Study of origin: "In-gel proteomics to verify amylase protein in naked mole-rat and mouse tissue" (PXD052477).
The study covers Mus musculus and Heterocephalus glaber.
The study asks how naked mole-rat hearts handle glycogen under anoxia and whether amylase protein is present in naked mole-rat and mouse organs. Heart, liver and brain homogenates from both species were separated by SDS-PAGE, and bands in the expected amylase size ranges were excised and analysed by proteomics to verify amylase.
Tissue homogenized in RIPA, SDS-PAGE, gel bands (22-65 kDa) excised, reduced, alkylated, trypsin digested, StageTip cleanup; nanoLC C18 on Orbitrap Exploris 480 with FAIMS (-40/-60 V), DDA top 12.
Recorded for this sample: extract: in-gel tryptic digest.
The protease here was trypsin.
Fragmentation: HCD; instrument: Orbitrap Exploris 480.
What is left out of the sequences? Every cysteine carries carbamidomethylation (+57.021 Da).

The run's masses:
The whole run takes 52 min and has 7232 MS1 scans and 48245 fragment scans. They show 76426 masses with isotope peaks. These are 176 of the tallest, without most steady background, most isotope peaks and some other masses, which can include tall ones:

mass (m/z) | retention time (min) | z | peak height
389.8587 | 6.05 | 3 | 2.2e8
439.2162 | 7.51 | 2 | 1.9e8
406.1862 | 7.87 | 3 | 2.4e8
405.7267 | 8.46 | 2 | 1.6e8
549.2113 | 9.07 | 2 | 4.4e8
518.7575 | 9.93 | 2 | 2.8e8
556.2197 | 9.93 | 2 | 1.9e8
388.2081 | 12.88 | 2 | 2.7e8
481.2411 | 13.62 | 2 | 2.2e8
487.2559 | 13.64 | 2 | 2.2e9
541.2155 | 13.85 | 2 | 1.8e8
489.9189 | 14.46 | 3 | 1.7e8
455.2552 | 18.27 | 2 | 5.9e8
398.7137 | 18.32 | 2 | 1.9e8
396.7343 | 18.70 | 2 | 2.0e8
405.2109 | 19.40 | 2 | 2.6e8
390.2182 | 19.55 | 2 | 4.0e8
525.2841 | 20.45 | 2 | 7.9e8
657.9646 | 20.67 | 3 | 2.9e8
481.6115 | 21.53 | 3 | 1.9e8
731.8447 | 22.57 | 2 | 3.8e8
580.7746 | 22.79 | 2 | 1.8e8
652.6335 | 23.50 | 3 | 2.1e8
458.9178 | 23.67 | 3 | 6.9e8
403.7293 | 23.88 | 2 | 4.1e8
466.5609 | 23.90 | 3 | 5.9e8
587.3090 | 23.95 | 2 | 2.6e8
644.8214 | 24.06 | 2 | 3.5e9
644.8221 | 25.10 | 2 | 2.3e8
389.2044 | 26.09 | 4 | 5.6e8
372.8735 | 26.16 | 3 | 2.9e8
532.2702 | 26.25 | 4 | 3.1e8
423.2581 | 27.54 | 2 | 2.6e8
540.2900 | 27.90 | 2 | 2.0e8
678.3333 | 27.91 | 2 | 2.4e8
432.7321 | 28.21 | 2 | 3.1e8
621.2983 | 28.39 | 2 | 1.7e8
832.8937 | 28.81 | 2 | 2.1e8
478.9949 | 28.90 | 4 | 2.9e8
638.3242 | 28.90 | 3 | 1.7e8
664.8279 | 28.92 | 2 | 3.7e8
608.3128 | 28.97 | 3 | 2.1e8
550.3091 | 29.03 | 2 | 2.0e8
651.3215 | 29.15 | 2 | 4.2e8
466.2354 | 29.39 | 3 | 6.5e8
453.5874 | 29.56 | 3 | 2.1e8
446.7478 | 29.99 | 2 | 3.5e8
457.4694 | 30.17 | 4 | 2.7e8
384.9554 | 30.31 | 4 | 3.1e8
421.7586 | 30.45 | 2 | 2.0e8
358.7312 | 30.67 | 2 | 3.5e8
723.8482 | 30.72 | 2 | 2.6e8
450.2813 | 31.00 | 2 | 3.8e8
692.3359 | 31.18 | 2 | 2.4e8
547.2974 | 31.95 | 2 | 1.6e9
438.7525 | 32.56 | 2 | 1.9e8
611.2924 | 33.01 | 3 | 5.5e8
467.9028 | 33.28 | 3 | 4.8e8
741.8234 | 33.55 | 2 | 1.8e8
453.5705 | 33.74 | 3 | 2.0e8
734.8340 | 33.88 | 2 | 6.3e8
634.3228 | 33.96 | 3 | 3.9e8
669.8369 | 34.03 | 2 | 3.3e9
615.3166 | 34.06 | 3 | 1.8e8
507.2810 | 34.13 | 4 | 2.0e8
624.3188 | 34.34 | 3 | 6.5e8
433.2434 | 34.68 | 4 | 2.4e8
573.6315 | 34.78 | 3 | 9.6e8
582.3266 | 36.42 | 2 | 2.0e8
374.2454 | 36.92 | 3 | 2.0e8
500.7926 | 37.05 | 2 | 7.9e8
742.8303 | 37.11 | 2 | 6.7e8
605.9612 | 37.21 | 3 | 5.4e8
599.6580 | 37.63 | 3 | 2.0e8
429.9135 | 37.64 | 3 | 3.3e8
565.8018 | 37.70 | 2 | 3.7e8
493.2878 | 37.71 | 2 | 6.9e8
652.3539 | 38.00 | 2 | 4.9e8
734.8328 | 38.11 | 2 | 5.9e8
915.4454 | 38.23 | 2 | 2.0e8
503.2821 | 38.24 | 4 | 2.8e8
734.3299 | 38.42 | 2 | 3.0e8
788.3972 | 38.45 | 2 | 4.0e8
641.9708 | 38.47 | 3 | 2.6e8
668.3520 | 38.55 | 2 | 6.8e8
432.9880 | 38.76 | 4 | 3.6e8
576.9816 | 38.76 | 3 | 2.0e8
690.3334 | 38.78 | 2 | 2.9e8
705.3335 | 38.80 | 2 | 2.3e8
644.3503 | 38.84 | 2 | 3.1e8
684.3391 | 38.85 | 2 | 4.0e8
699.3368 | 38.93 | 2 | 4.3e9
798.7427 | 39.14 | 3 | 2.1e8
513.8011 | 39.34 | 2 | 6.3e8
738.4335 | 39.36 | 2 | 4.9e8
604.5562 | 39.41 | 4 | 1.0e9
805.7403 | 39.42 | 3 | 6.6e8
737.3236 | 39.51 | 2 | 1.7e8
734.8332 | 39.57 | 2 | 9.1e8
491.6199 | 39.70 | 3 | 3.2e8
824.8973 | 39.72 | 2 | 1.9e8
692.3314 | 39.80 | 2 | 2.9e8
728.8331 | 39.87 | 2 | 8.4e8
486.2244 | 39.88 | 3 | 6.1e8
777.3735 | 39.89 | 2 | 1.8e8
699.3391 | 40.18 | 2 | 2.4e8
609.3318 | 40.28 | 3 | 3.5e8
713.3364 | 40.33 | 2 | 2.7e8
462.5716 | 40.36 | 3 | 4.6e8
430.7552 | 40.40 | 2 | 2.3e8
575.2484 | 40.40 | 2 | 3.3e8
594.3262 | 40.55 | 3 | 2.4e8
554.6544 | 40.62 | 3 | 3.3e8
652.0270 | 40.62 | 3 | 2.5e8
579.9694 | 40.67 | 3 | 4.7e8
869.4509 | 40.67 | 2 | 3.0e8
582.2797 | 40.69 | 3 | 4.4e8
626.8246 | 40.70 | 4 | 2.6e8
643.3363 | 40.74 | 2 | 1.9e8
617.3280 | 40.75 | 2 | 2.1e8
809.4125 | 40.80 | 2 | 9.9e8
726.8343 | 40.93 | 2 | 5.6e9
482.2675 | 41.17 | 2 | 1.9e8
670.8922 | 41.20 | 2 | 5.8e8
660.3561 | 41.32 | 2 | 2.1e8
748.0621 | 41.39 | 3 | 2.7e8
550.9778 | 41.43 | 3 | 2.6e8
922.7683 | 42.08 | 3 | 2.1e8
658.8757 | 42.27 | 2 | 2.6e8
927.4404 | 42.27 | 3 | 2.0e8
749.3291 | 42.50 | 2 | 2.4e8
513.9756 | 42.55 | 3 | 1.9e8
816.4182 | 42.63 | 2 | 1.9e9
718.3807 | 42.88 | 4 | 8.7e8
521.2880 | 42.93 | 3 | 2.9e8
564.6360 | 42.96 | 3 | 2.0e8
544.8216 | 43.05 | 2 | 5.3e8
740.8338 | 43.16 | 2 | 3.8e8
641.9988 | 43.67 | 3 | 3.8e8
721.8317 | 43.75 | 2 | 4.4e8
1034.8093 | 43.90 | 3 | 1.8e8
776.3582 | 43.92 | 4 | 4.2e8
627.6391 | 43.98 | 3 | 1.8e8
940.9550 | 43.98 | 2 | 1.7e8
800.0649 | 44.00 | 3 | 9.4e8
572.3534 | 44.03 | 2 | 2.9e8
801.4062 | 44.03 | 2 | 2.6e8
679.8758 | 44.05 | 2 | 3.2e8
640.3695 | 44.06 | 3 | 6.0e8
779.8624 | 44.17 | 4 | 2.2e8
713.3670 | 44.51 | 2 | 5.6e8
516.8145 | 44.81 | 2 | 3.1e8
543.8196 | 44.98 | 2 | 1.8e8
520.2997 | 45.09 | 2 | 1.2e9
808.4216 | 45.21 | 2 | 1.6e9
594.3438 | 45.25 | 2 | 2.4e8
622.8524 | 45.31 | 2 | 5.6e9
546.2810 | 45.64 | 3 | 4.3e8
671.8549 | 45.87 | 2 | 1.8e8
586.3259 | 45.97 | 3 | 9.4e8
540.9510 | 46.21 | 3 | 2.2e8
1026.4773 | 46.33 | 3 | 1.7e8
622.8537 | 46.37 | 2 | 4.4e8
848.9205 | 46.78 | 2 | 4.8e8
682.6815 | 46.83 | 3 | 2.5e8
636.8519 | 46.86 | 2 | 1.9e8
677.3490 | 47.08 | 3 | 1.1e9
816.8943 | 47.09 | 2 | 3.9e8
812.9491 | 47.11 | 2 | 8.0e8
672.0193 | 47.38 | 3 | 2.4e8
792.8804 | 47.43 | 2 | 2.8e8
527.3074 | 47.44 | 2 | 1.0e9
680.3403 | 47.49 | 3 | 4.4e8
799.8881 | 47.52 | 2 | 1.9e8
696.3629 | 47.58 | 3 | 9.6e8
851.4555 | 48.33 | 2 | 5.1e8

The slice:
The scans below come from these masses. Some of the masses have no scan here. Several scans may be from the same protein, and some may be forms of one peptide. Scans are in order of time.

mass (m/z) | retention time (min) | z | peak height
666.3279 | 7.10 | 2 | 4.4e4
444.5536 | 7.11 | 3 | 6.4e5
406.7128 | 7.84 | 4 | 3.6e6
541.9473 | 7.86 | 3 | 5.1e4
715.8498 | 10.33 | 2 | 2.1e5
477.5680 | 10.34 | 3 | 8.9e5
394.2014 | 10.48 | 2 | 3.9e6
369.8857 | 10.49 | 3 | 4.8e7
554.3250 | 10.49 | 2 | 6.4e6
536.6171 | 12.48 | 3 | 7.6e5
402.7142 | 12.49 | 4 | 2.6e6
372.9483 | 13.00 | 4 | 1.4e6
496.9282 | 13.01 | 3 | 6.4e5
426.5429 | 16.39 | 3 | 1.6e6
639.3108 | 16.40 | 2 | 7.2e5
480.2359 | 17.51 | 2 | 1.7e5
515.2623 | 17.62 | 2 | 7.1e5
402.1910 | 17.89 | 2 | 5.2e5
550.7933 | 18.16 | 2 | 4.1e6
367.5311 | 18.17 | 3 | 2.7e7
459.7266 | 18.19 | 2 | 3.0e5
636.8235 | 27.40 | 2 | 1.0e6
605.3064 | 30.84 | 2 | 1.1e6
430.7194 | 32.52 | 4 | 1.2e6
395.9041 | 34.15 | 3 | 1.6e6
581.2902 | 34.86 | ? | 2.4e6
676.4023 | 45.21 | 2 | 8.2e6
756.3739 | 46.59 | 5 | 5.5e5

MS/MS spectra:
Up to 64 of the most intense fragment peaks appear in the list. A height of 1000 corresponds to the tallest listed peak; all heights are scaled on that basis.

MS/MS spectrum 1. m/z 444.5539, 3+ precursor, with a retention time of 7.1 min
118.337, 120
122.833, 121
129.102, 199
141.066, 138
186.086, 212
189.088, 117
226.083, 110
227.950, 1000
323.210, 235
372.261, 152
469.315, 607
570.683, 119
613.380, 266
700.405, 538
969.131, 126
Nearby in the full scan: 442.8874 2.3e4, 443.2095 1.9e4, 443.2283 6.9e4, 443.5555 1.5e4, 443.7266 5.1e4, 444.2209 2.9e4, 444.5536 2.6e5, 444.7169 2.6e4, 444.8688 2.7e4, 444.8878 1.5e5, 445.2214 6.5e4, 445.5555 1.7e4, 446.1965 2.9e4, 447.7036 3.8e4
Top candidate: ANEDTTSGSPPKK, 0.90
Explained peaks:
y1-H2O	129.10
b2	186.09
internal-PPK	323.21
y3	372.26
y4	469.32
y7	700.41

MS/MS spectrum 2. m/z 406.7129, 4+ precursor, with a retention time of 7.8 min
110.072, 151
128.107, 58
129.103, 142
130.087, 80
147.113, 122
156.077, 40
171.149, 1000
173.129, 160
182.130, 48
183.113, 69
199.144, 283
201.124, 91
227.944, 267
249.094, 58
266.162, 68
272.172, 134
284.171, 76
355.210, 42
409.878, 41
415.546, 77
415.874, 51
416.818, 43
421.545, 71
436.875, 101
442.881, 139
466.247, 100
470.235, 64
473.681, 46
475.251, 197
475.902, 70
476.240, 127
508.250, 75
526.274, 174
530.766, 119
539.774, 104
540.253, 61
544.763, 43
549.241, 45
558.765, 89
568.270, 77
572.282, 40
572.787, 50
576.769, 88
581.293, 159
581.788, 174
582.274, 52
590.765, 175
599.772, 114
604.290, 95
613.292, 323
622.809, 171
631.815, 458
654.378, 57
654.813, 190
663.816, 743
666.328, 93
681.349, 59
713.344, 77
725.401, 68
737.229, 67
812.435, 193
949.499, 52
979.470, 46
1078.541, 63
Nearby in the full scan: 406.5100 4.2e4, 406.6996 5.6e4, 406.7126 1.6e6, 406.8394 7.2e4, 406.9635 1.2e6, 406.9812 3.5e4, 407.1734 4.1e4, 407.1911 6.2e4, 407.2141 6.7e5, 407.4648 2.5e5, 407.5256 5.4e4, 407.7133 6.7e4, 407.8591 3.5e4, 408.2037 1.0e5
Top candidate: VVVTM(ox)EHSAKGNAHK, 0.99
Explained peaks:
imm(H)	110.07
y1-H2O	129.10
y1-NH3	130.09
y1	147.11
a2	171.15
internal-VT-CO	173.13
internal-VT-H2O	183.11
b2	199.14
internal-VT	201.12
y2-H2O	266.16
y2	284.17
y3	355.21
y12^3	442.88
y9-H2O^2	466.25
y9^2	475.25
y13^3	475.90
y5	526.27
y10-H2O^2	530.77
y10^2	539.77
y11-CH4SO^2	581.29
y11-H2O^2	604.29
y11^2	613.29
y12-CH4SO^2	631.82
y12-H2O^2	654.81
y12^2	663.82
y13-CH4SO^2	681.35
y13^2	713.34
y7	725.40
y8	812.44
y9	949.50
y10	1078.54

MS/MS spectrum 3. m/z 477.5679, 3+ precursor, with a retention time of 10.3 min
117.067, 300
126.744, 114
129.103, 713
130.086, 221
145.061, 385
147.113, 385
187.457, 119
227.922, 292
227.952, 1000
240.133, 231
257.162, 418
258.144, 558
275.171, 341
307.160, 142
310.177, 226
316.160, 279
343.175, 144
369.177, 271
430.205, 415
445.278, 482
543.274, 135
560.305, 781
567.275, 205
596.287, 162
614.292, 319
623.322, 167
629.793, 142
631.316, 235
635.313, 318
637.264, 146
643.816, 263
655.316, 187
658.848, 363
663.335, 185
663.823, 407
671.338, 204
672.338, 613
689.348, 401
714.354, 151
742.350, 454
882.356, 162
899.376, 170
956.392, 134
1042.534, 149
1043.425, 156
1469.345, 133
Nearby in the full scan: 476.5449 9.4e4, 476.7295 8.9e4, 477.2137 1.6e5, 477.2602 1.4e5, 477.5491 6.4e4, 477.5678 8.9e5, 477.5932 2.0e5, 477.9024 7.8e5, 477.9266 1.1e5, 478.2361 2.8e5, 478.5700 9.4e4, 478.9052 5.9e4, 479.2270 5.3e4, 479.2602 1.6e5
Top candidate: SGERPSQEN(deam)GIQK, 0.99
Explained peaks:
a2	117.07
y1-H2O	129.10
y1-NH3	130.09
b2	145.06
y1	147.11
y2-H2O	257.16
y2-NH3	258.14
y2	275.17
internal-GER	343.18
b4	430.21
y4	445.28
y5-NH3	543.27
y5	560.31
b6-H2O	596.29
b6	614.29
y11-NH3^2	635.31
y11^2	643.82
y12-H2O^2	663.34
y12-NH3^2	663.82
y6-H2O	671.34
y12^2	672.34
y6	689.35
a7	714.35
b7	742.35

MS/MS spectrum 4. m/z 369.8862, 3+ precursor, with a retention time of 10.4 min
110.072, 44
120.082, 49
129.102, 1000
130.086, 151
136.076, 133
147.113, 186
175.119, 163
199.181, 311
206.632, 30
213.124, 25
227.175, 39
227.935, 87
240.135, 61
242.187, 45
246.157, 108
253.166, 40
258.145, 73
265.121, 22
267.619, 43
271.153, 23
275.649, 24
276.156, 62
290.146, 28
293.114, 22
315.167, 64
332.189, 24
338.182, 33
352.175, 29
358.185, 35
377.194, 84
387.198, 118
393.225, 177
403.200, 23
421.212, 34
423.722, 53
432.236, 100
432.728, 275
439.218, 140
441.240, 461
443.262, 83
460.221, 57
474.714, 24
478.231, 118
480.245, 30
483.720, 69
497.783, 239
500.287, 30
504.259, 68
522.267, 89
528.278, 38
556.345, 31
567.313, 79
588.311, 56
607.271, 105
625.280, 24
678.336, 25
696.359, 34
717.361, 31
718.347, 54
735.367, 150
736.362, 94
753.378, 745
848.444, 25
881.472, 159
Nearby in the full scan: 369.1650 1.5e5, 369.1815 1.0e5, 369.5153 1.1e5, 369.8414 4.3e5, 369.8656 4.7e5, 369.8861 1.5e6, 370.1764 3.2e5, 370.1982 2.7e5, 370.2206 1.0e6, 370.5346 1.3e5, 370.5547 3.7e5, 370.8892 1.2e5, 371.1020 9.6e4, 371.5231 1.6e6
Top candidate: LIKGEKYEK, 0.99
Explained peaks:
y1-H2O	129.10
y1-NH3	130.09
imm(Y)	136.08
y1	147.11
a2	199.18
b2	227.18
internal-IK	242.19
y2-H2O	258.15
internal-YE-CO	265.12
y4-NH3^2	275.65
y2	276.16
internal-YE	293.11
internal-KGE	315.17
y8^3	332.19
y6^2	377.19
y3-H2O	421.21
y7-H2O^2	432.24
y7-NH3^2	432.73
y3	439.22
y7^2	441.24
internal-KGEK	443.26
internal-GEKY	478.23
y8^2	497.78
y4	567.31
y5	696.36
y6-H2O	735.37
y6	753.38
y7	881.47

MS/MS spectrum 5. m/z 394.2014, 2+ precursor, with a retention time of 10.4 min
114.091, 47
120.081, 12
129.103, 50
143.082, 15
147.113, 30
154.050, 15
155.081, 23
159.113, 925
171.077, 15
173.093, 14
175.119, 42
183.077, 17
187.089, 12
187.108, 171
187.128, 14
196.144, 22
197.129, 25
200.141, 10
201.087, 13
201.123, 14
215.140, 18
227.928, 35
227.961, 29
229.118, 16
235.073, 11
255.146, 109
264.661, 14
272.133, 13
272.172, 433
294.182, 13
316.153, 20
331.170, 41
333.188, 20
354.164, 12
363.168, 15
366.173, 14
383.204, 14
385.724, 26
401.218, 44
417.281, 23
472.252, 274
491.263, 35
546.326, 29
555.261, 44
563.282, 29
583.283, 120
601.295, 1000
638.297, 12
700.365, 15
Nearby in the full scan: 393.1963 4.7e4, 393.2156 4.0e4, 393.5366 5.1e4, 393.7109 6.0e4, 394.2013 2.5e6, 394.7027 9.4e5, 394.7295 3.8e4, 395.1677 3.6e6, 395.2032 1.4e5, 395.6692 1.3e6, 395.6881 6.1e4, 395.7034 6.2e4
Top candidate: SVEAEPR, 0.99
Explained peaks:
a2	159.11
internal-EA-CO	173.09
y1	175.12
internal-EA-H2O	183.08
b2	187.11
internal-EA	201.09
internal-VE-CO	201.12
internal-VE	229.12
y2-NH3	255.15
y2	272.17
b3	316.15
y3-H2O	383.20
y3	401.22
y4	472.25
y5-H2O	583.28
y5	601.30
y6	700.37

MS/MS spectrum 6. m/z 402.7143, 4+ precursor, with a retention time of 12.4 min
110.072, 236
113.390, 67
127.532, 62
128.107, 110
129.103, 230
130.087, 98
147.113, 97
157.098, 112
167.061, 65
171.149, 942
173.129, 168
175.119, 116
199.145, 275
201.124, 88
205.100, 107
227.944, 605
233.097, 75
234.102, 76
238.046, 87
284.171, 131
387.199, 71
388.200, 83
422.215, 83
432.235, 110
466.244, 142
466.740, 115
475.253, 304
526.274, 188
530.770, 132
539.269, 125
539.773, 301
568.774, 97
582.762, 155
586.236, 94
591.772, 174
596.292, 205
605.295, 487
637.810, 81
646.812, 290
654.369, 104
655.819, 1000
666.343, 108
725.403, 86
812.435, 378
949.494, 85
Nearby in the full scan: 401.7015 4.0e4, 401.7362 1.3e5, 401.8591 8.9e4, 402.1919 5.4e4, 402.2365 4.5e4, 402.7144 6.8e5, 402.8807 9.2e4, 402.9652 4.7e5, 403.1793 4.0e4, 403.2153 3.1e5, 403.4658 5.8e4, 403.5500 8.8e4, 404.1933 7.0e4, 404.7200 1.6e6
Against scan 2, the neutral mass is about 15.99 Da lighter. Shared peaks include that scan's y1, y2, y5, y7, y8, y9, y9^2 and y10^2. Moved by the same mass, divided by the ion's charge: that scan's y11^2 to 605.30, y12^2 to 655.82.
Top candidate: VVVTMEHSAKGNAHK, 0.99
Explained peaks:
imm(H)	110.07
y1-H2O	129.10
y1-NH3	130.09
y1	147.11
a2	171.15
internal-VT-CO	173.13
b2	199.15
internal-VT	201.12
internal-TM-CO	205.10
internal-TM	233.10
y2	284.17
y9-H2O^2	466.24
y9-NH3^2	466.74
y9^2	475.25
y5	526.27
y10-H2O^2	530.77
y10^2	539.77
y11-H2O^2	596.29
y11^2	605.30
y12-H2O^2	646.81
y6	654.37
y12^2	655.82
y7	725.40
y8	812.44
y9	949.49

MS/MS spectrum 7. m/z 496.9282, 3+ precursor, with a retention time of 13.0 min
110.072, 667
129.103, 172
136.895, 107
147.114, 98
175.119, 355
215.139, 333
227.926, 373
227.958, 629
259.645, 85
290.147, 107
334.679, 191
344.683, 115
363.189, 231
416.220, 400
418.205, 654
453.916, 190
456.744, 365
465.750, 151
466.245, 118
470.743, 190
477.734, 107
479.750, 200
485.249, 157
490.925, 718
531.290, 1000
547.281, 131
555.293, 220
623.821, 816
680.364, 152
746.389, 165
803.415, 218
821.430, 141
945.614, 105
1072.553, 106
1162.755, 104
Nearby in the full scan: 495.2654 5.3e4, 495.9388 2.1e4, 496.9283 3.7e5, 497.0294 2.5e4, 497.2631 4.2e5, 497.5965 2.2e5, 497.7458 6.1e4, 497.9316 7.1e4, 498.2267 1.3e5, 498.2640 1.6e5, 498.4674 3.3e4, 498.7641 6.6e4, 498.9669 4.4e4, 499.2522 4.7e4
Top candidate: ELHRVEGHIQDR, 0.99
Explained peaks:
imm(H)	110.07
y1	175.12
a2	215.14
b4-H2O^2	259.65
y2	290.15
y5^2	334.68
y6^2	363.19
y10^3	416.22
y3	418.21
y11^3	453.92
b8-H2O^2	470.74
b8^2	479.75
p-H2O^3	490.93
y4	531.29
y9^2	555.29
y10^2	623.82
y11^2	680.36
b6-H2O	746.39
b7-H2O	803.42
b7	821.43

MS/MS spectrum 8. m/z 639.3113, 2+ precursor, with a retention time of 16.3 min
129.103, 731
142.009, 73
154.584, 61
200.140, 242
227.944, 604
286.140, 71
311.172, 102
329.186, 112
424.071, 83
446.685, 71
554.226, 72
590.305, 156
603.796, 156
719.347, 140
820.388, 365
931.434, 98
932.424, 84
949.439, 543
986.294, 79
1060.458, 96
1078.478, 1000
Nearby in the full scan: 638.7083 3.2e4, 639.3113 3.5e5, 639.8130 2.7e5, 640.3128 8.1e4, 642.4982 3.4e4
Top candidate: AKEETEWQTR, 0.99
Explained peaks:
b2	200.14
b3-H2O	311.17
b3	329.19
y4	590.31
y9^2	603.80
y5	719.35
y6	820.39
y7-H2O	931.43
y7-NH3	932.42
y7	949.44
y8-H2O	1060.46
y8	1078.48

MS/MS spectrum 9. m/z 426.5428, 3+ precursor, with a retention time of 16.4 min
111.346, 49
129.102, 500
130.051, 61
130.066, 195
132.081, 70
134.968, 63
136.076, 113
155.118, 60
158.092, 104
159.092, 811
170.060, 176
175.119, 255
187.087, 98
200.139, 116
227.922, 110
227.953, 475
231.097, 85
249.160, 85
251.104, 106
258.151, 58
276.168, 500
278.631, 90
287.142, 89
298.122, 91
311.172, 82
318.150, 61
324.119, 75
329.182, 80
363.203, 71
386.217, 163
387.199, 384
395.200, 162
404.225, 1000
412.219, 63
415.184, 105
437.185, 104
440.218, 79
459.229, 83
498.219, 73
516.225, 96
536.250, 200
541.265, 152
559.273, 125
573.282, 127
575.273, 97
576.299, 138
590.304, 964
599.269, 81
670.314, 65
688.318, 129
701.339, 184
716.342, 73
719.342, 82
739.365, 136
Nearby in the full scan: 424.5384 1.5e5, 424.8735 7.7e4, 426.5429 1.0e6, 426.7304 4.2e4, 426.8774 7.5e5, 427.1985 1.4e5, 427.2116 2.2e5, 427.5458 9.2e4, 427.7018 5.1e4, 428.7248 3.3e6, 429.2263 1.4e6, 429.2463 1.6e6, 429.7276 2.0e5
The same neutral mass as scan 8, at another charge and at about the same time. Shared peaks include that scan's b2, b3, y4 and y5.
Top candidate: AKEETEWQTR, 0.99
Explained peaks:
y1-NH3	158.09
imm(W)	159.09
y1	175.12
b2	200.14
internal-ET	231.10
y2	276.17
y4-NH3^2	287.14
b3-H2O	311.17
b3	329.18
y3-H2O	386.22
y3-NH3	387.20
y3	404.23
b4-H2O	440.22
b5-H2O	541.27
b5	559.27
y4-NH3	573.28
y4	590.30
b6	688.32
y5-H2O	701.34
y5	719.34

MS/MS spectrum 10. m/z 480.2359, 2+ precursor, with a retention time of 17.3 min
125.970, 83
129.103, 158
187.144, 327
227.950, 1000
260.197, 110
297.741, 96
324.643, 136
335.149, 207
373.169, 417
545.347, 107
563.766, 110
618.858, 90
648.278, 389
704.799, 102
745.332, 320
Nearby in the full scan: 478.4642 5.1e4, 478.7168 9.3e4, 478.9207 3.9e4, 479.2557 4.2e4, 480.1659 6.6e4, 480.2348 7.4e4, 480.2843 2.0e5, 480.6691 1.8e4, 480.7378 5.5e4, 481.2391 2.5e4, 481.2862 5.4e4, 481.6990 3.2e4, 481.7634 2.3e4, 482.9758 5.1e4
Top candidate: TLPPTDCR, 0.90
Explained peaks:
a2	187.14
y5^2	324.64
y2	335.15
y6^2	373.17
y5	648.28
y6	745.33

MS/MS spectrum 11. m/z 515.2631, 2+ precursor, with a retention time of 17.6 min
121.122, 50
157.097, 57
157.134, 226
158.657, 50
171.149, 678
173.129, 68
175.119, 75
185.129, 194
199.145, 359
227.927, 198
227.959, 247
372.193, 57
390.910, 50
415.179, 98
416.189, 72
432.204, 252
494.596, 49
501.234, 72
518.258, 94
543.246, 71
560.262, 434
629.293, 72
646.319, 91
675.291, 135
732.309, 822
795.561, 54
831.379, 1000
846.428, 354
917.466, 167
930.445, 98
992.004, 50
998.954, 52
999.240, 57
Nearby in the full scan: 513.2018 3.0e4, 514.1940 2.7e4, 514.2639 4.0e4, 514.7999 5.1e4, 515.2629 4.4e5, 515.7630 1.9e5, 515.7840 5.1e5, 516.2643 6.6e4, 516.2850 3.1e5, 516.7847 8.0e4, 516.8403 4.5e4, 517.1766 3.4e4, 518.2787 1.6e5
Top candidate: VVVGDQPCR, 0.99
Explained peaks:
internal-VG	157.10
a2	171.15
y1	175.12
b2	199.15
y3-NH3	415.18
y7^2	416.19
y3	432.20
y4	560.26
y5	675.29
y6	732.31
y7	831.38
y8	930.45

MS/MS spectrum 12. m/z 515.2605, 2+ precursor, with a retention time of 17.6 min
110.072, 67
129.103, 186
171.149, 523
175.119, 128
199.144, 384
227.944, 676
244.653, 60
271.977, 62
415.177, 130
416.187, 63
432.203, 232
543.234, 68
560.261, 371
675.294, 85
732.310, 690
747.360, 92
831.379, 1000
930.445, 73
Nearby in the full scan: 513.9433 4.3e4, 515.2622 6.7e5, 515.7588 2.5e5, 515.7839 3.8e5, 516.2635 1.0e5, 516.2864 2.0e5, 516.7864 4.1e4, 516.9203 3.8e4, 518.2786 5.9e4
The same precursor as scan 11 and at about the same time. Recurring here: scan 11's b2, y1, y3, y4, y5, y6, y7 and y8.
Top candidate: VVVGDQPCR, 0.99
Explained peaks:
a2	171.15
y1	175.12
b2	199.14
y3-NH3	415.18
y3	432.20
y4-NH3	543.23
y4	560.26
y5	675.29
y6	732.31
y7	831.38
y8	930.45

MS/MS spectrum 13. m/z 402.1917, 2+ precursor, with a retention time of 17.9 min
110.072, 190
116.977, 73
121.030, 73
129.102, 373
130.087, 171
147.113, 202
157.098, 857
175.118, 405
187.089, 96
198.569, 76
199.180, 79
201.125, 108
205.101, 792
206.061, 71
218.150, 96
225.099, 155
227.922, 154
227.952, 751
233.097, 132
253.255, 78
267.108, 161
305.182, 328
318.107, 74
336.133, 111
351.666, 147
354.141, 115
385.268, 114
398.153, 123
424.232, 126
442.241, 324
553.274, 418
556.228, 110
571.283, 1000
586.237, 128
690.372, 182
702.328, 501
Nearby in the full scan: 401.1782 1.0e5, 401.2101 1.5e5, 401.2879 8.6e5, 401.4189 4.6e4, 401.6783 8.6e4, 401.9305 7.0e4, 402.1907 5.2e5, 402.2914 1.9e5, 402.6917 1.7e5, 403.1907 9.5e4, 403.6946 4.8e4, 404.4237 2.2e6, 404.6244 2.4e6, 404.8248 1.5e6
Top candidate: TMEHSAK, 0.99
Explained peaks:
imm(H)	110.07
y1-H2O	129.10
y1-NH3	130.09
y1	147.11
y2-NH3	201.13
a2	205.10
y2	218.15
internal-HS	225.10
b2	233.10
internal-EH	267.11
y3	305.18
internal-EHS-H2O	336.13
y6^2	351.67
internal-EHS	354.14
internal-MEH	398.15
y4-H2O	424.23
y4	442.24
y5-H2O	553.27
y5	571.28
y6	702.33

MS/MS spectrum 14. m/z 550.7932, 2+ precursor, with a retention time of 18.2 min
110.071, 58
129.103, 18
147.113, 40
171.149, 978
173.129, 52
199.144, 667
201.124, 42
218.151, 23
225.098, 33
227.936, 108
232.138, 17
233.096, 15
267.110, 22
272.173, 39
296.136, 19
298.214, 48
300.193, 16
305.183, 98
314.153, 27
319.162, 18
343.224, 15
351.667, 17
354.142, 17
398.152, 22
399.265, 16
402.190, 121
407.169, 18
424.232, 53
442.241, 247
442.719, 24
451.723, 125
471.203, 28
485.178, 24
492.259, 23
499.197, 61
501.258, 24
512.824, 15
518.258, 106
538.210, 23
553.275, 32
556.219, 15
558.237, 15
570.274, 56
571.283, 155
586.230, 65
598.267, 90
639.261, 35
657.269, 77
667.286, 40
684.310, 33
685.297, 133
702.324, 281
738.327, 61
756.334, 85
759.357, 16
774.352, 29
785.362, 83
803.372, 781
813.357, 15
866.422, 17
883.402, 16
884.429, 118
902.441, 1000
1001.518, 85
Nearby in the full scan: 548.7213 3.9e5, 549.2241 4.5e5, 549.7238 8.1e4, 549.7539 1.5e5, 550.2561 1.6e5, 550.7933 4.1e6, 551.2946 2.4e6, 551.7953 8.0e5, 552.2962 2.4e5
Compared with scan 13, this peptide measures about 297.20 Da heavier. The peaks in common include that scan's y1, y2, y3, y4, y5, y6 and y6^2.
Top candidate: VVVTMEHSAK, 0.99
Explained peaks:
imm(H)	110.07
y1-H2O	129.10
y1	147.11
a2	171.15
b2	199.14
y2-NH3	201.12
y2	218.15
internal-HS	225.10
internal-TM	233.10
internal-EH	267.11
internal-HSA	296.14
b3	298.21
internal-VVT	300.19
y3	305.18
y6^2	351.67
internal-EHS	354.14
internal-MEH	398.15
b4	399.27
y7^2	402.19
y4-H2O	424.23
y4	442.24
y8-H2O^2	442.72
y8^2	451.72
internal-MEHS	485.18
y9-H2O^2	492.26
internal-TMEH	499.20
y9^2	501.26
y5-H2O	553.28
y5	571.28
y6-H2O	684.31
y6-NH3	685.30
y6	702.32
y7-H2O	785.36
y7	803.37
y8-H2O	884.43
y8	902.44
y9	1001.52

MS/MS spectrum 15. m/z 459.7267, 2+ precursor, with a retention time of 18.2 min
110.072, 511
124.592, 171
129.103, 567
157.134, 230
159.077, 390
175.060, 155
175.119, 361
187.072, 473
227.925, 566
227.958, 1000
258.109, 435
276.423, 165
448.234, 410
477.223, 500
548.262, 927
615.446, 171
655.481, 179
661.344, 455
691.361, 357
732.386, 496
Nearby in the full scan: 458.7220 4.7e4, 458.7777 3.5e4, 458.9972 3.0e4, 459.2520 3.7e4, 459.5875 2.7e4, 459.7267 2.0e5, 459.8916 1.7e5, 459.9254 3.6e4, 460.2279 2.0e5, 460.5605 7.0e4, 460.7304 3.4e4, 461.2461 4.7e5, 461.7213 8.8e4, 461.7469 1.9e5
Top candidate: DAALACAAR, 0.95
Explained peaks:
a2	159.08
y1	175.12
b2	187.07
b3	258.11
y4	477.22
y5	548.26
y6	661.34
y7	732.39

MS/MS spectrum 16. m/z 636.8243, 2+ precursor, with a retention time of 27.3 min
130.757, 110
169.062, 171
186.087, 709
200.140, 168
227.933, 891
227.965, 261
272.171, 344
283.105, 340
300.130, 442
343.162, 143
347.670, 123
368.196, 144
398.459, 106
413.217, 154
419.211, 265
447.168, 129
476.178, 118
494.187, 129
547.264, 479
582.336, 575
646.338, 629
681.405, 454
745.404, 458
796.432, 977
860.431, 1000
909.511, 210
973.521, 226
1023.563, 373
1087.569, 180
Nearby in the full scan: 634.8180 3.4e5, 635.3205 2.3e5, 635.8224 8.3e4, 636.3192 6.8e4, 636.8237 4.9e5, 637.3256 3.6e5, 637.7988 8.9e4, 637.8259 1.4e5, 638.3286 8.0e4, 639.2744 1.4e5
Top candidate: GQNLDVVQM(ox)PR, 0.99
Explained peaks:
b2-NH3	169.06
b2	186.09
y2	272.17
b3-NH3	283.11
b3	300.13
internal-NLD	343.16
b4	413.22
y3	419.21
y4	547.26
y5-CH4SO	582.34
y5	646.34
y6-CH4SO	681.41
y6	745.40
y7-CH4SO	796.43
y7	860.43
y8-CH4SO	909.51
y8	973.52
y9-CH4SO	1023.56
y9	1087.57

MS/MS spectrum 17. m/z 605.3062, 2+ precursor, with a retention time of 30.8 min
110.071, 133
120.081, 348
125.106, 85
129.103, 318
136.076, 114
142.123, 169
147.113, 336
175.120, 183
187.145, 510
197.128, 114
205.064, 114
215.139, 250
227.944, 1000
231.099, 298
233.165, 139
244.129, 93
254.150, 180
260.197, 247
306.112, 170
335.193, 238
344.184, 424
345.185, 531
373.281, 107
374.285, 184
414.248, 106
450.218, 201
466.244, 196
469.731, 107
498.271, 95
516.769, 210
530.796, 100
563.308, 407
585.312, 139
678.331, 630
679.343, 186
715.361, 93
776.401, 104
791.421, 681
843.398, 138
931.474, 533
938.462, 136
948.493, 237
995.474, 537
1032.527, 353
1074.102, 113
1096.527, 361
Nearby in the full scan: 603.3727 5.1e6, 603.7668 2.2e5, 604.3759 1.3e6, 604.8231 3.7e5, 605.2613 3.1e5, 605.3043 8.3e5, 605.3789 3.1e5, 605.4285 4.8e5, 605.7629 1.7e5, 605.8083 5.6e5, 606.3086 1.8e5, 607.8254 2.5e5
Top candidate: ITGM(ox)IDLDTSK, 0.99
Explained peaks:
y1-H2O	129.10
y1	147.11
a2	187.15
b2-H2O	197.13
b2	215.14
b3-H2O	254.15
internal-TGM(ox)	306.11
y3	335.19
y4	450.22
y8^2	469.73
y5	563.31
y6	678.33
y7	791.42
y9-CH4SO	931.47
y8	938.46
y9	995.47
y10-CH4SO	1032.53
y10	1096.53

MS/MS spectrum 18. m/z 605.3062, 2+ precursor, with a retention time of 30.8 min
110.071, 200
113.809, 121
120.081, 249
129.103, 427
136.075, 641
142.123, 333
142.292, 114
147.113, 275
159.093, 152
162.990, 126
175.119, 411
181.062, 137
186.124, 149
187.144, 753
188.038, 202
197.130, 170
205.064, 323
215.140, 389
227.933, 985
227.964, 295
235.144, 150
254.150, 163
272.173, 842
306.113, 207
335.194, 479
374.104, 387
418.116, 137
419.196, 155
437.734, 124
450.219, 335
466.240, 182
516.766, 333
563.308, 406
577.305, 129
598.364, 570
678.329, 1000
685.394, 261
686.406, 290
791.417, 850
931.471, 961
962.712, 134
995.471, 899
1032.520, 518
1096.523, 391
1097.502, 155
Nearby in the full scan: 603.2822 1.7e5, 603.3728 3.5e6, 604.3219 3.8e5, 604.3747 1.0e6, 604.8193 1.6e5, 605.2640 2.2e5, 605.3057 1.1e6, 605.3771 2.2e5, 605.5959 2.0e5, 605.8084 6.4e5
The same precursor as scan 17 and at about the same time. Recurring here: scan 17's y1, y3, y4, y5, y6, y7, y9 and y10.
Top candidate: ITGM(ox)IDLDTSK, 0.99
Explained peaks:
y1-H2O	129.10
y1	147.11
a2	187.14
b2-H2O	197.13
b2	215.14
b3-H2O	254.15
internal-TGM(ox)	306.11
y3	335.19
b4	419.20
y4	450.22
y5	563.31
y6	678.33
y7	791.42
y9-CH4SO	931.47
y9	995.47
y10-CH4SO	1032.52
y10	1096.52

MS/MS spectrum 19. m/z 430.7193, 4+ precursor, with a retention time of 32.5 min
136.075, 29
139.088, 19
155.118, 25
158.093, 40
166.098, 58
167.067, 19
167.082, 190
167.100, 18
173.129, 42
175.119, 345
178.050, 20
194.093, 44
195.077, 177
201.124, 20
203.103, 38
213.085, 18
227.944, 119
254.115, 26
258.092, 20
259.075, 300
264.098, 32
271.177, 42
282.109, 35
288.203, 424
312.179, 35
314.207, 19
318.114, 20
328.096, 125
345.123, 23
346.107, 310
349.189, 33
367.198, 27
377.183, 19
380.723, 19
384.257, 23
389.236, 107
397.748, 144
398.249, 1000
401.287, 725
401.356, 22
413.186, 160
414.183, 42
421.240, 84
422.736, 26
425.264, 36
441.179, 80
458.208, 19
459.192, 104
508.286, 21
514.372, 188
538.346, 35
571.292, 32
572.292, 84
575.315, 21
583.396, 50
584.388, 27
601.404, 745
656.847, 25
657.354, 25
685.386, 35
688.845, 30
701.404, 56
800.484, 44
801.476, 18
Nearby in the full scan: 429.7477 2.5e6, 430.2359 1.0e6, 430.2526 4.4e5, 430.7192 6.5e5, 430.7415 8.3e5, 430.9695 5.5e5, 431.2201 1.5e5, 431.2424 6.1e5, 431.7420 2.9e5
Top candidate: ITEYM(ox)EHVYLIHR, 0.90
Explained peaks:
imm(Y)	136.08
y1-NH3	158.09
y1	175.12
y2	312.18
y3	425.26
y4	538.35
y10-CH4SO^2	656.85
y10-CH4SO^2+i	657.35
y10^2	688.85
y5	701.40
y6	800.48

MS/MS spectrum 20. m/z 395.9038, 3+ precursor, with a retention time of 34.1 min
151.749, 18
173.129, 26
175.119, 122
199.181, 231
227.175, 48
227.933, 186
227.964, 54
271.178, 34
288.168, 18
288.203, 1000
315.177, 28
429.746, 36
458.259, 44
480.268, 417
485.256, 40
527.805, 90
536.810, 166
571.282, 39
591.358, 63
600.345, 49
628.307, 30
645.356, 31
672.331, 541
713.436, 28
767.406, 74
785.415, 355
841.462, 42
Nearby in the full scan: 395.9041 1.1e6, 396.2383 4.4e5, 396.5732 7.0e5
Top candidate: LLTGRLEDIR, 0.95
Explained peaks:
y1	175.12
a2	199.18
b2	227.18
b5^2	271.18
y2	288.20
internal-TGR	315.18
y7^2	429.75
y8^2	480.27
y9-H2O^2	527.81
y9^2	536.81
y5	645.36
y7-NH3	841.46

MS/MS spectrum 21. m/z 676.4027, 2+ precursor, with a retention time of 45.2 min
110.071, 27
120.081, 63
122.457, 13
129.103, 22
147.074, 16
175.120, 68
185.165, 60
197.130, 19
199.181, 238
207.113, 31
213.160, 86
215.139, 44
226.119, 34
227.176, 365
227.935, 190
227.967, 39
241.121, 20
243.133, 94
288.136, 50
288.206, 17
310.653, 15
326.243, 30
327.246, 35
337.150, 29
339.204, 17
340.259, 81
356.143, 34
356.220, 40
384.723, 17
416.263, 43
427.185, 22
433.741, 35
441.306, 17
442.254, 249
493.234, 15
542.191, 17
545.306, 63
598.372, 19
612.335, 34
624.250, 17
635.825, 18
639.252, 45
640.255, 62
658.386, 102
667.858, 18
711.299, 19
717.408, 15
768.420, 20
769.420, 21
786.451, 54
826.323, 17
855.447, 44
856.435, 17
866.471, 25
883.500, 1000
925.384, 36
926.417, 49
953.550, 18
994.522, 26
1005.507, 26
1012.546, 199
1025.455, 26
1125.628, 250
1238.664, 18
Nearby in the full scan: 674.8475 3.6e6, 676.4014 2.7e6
Top candidate: LLLEPQLEQLR, 0.99
Explained peaks:
y1	175.12
a2	199.18
internal-LE-CO	215.14
internal-PQ	226.12
b2	227.18
internal-LE	243.13
y2	288.21
internal-PQL	339.20
b3	340.26
internal-LLE	356.22
y6-H2O^2	384.72
y3	416.26
y7-NH3^2	433.74
y7^2	442.25
y4	545.31
y5	658.39
y6-NH3	769.42
y6	786.45
y7-NH3	866.47
y7	883.50
y8	1012.55
y9	1125.63

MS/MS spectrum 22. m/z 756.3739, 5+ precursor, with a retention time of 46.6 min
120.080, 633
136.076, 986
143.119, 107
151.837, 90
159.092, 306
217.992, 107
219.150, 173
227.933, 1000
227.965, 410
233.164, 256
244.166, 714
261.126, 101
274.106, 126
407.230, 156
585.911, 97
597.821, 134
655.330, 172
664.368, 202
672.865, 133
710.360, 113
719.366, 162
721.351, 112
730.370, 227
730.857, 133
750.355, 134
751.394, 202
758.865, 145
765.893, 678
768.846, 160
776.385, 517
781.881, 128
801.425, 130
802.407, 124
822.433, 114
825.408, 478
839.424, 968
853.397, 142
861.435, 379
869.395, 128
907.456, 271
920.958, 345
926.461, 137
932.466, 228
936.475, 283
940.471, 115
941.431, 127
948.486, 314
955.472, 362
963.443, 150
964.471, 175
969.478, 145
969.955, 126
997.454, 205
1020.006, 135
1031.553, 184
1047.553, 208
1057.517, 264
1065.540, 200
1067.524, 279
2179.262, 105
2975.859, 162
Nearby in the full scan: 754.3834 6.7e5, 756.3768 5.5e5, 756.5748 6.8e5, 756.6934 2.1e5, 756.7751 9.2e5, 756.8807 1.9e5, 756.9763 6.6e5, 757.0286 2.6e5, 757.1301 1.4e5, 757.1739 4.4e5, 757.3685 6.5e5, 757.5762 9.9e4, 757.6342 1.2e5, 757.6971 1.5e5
Top candidate: FISEQVSHHPPISAFYSEGLNQDFVFHGSIYPK, 0.99
Explained peaks:
imm(F)	120.08
imm(Y)	136.08
a2	233.16
y2	244.17
internal-YP	261.13
internal-SEG	274.11
y3	407.23
y10^2	597.82
y11^2	655.33
y6	664.37
y12-H2O^2	710.36
y12^2	719.37
b13^2	730.37
b14^2	765.89
y13^2	776.39
y7	801.43
b15^2	839.42
y15^2	861.44
b16^2	920.96
y8	948.49
b17-H2O^2	955.47
b17^2	964.47
y17^2	969.48
b18-H2O^2	1020.01
y9	1047.55
b19^2	1057.52

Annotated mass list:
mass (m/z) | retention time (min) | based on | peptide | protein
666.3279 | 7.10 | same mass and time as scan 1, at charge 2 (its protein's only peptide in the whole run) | ANEDTTSGSPPKK | Api5 (rests on one peptide)
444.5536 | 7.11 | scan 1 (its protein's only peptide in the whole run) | ANEDTTSGSPPKK | Api5 (rests on one peptide)
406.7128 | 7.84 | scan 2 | VVVTM(ox)EHSAKGNAHK | Oxct1
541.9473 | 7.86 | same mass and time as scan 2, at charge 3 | VVVTM(ox)EHSAKGNAHK | Oxct1
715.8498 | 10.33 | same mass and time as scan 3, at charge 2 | SGERPSQEN(deam)GIQK | OSBPL2
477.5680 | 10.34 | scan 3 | SGERPSQEN(deam)GIQK | OSBPL2
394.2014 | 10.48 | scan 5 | SVEAEPR | OSBPL2
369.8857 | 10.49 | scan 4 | LIKGEKYEK | Oxct1
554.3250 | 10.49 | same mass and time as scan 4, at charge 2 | LIKGEKYEK | Oxct1
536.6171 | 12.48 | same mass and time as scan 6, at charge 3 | VVVTMEHSAKGNAHK | Oxct1
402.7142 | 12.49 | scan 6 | VVVTMEHSAKGNAHK | Oxct1
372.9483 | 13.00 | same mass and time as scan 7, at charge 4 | ELHRVEGHIQDR | OSBPL2
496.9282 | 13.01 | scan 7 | ELHRVEGHIQDR | OSBPL2
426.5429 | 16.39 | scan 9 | AKEETEWQTR | OSBPL2
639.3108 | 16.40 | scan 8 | AKEETEWQTR | OSBPL2
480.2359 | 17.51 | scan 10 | TLPPTDCR | OSBPL2
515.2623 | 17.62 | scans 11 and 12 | VVVGDQPCR | Plxnb1
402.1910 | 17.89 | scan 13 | TMEHSAK | Oxct1
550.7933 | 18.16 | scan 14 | VVVTMEHSAK | Oxct1
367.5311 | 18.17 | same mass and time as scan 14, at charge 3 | VVVTMEHSAK | Oxct1
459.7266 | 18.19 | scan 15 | DAALACAAR | Icam5
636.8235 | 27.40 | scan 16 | GQNLDVVQM(ox)PR | Plxnb1
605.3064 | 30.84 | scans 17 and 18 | ITGM(ox)IDLDTSK | OSBPL2
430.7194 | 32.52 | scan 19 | ITEYM(ox)EHVYLIHR | OSBPL2
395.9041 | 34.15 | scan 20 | LLTGRLEDIR | Plxnb1
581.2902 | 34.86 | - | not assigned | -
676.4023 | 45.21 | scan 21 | LLLEPQLEQLR | Plxnb1
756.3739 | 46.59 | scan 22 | FISEQVSHHPPISAFYSEGLNQDFVFHGSIYPK | OSBPL2

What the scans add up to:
- Scans 2, 4, 6, 13 and 14: 4 peptides of Succinyl-CoA:3-ketoacid coenzyme A transferase 1, mitochondrial (Oxct1, Q9D0K2, Mus musculus). These scans cover residues 269-277 and 437-451 of its 520 residues.
- Scans 3, 5, 7, 8, 9, 10, 17, 18, 19 and 22: 8 peptides of Oxysterol-binding protein (OSBPL2, A0A0P6JFS0, Heterocephalus glaber). These scans cover residues 30-40, 47-59, 107-119, 171-203, 210-216, 279-290, 400-407 and 442-451 of its 484 residues.
- Scans 11, 12, 16, 20 and 21: 4 peptides of Plexin-B1 (Plxnb1, A0AAX6SRT6, Heterocephalus glaber). These scans cover residues 1187-1216 and 1274-1284 of its 2140 residues.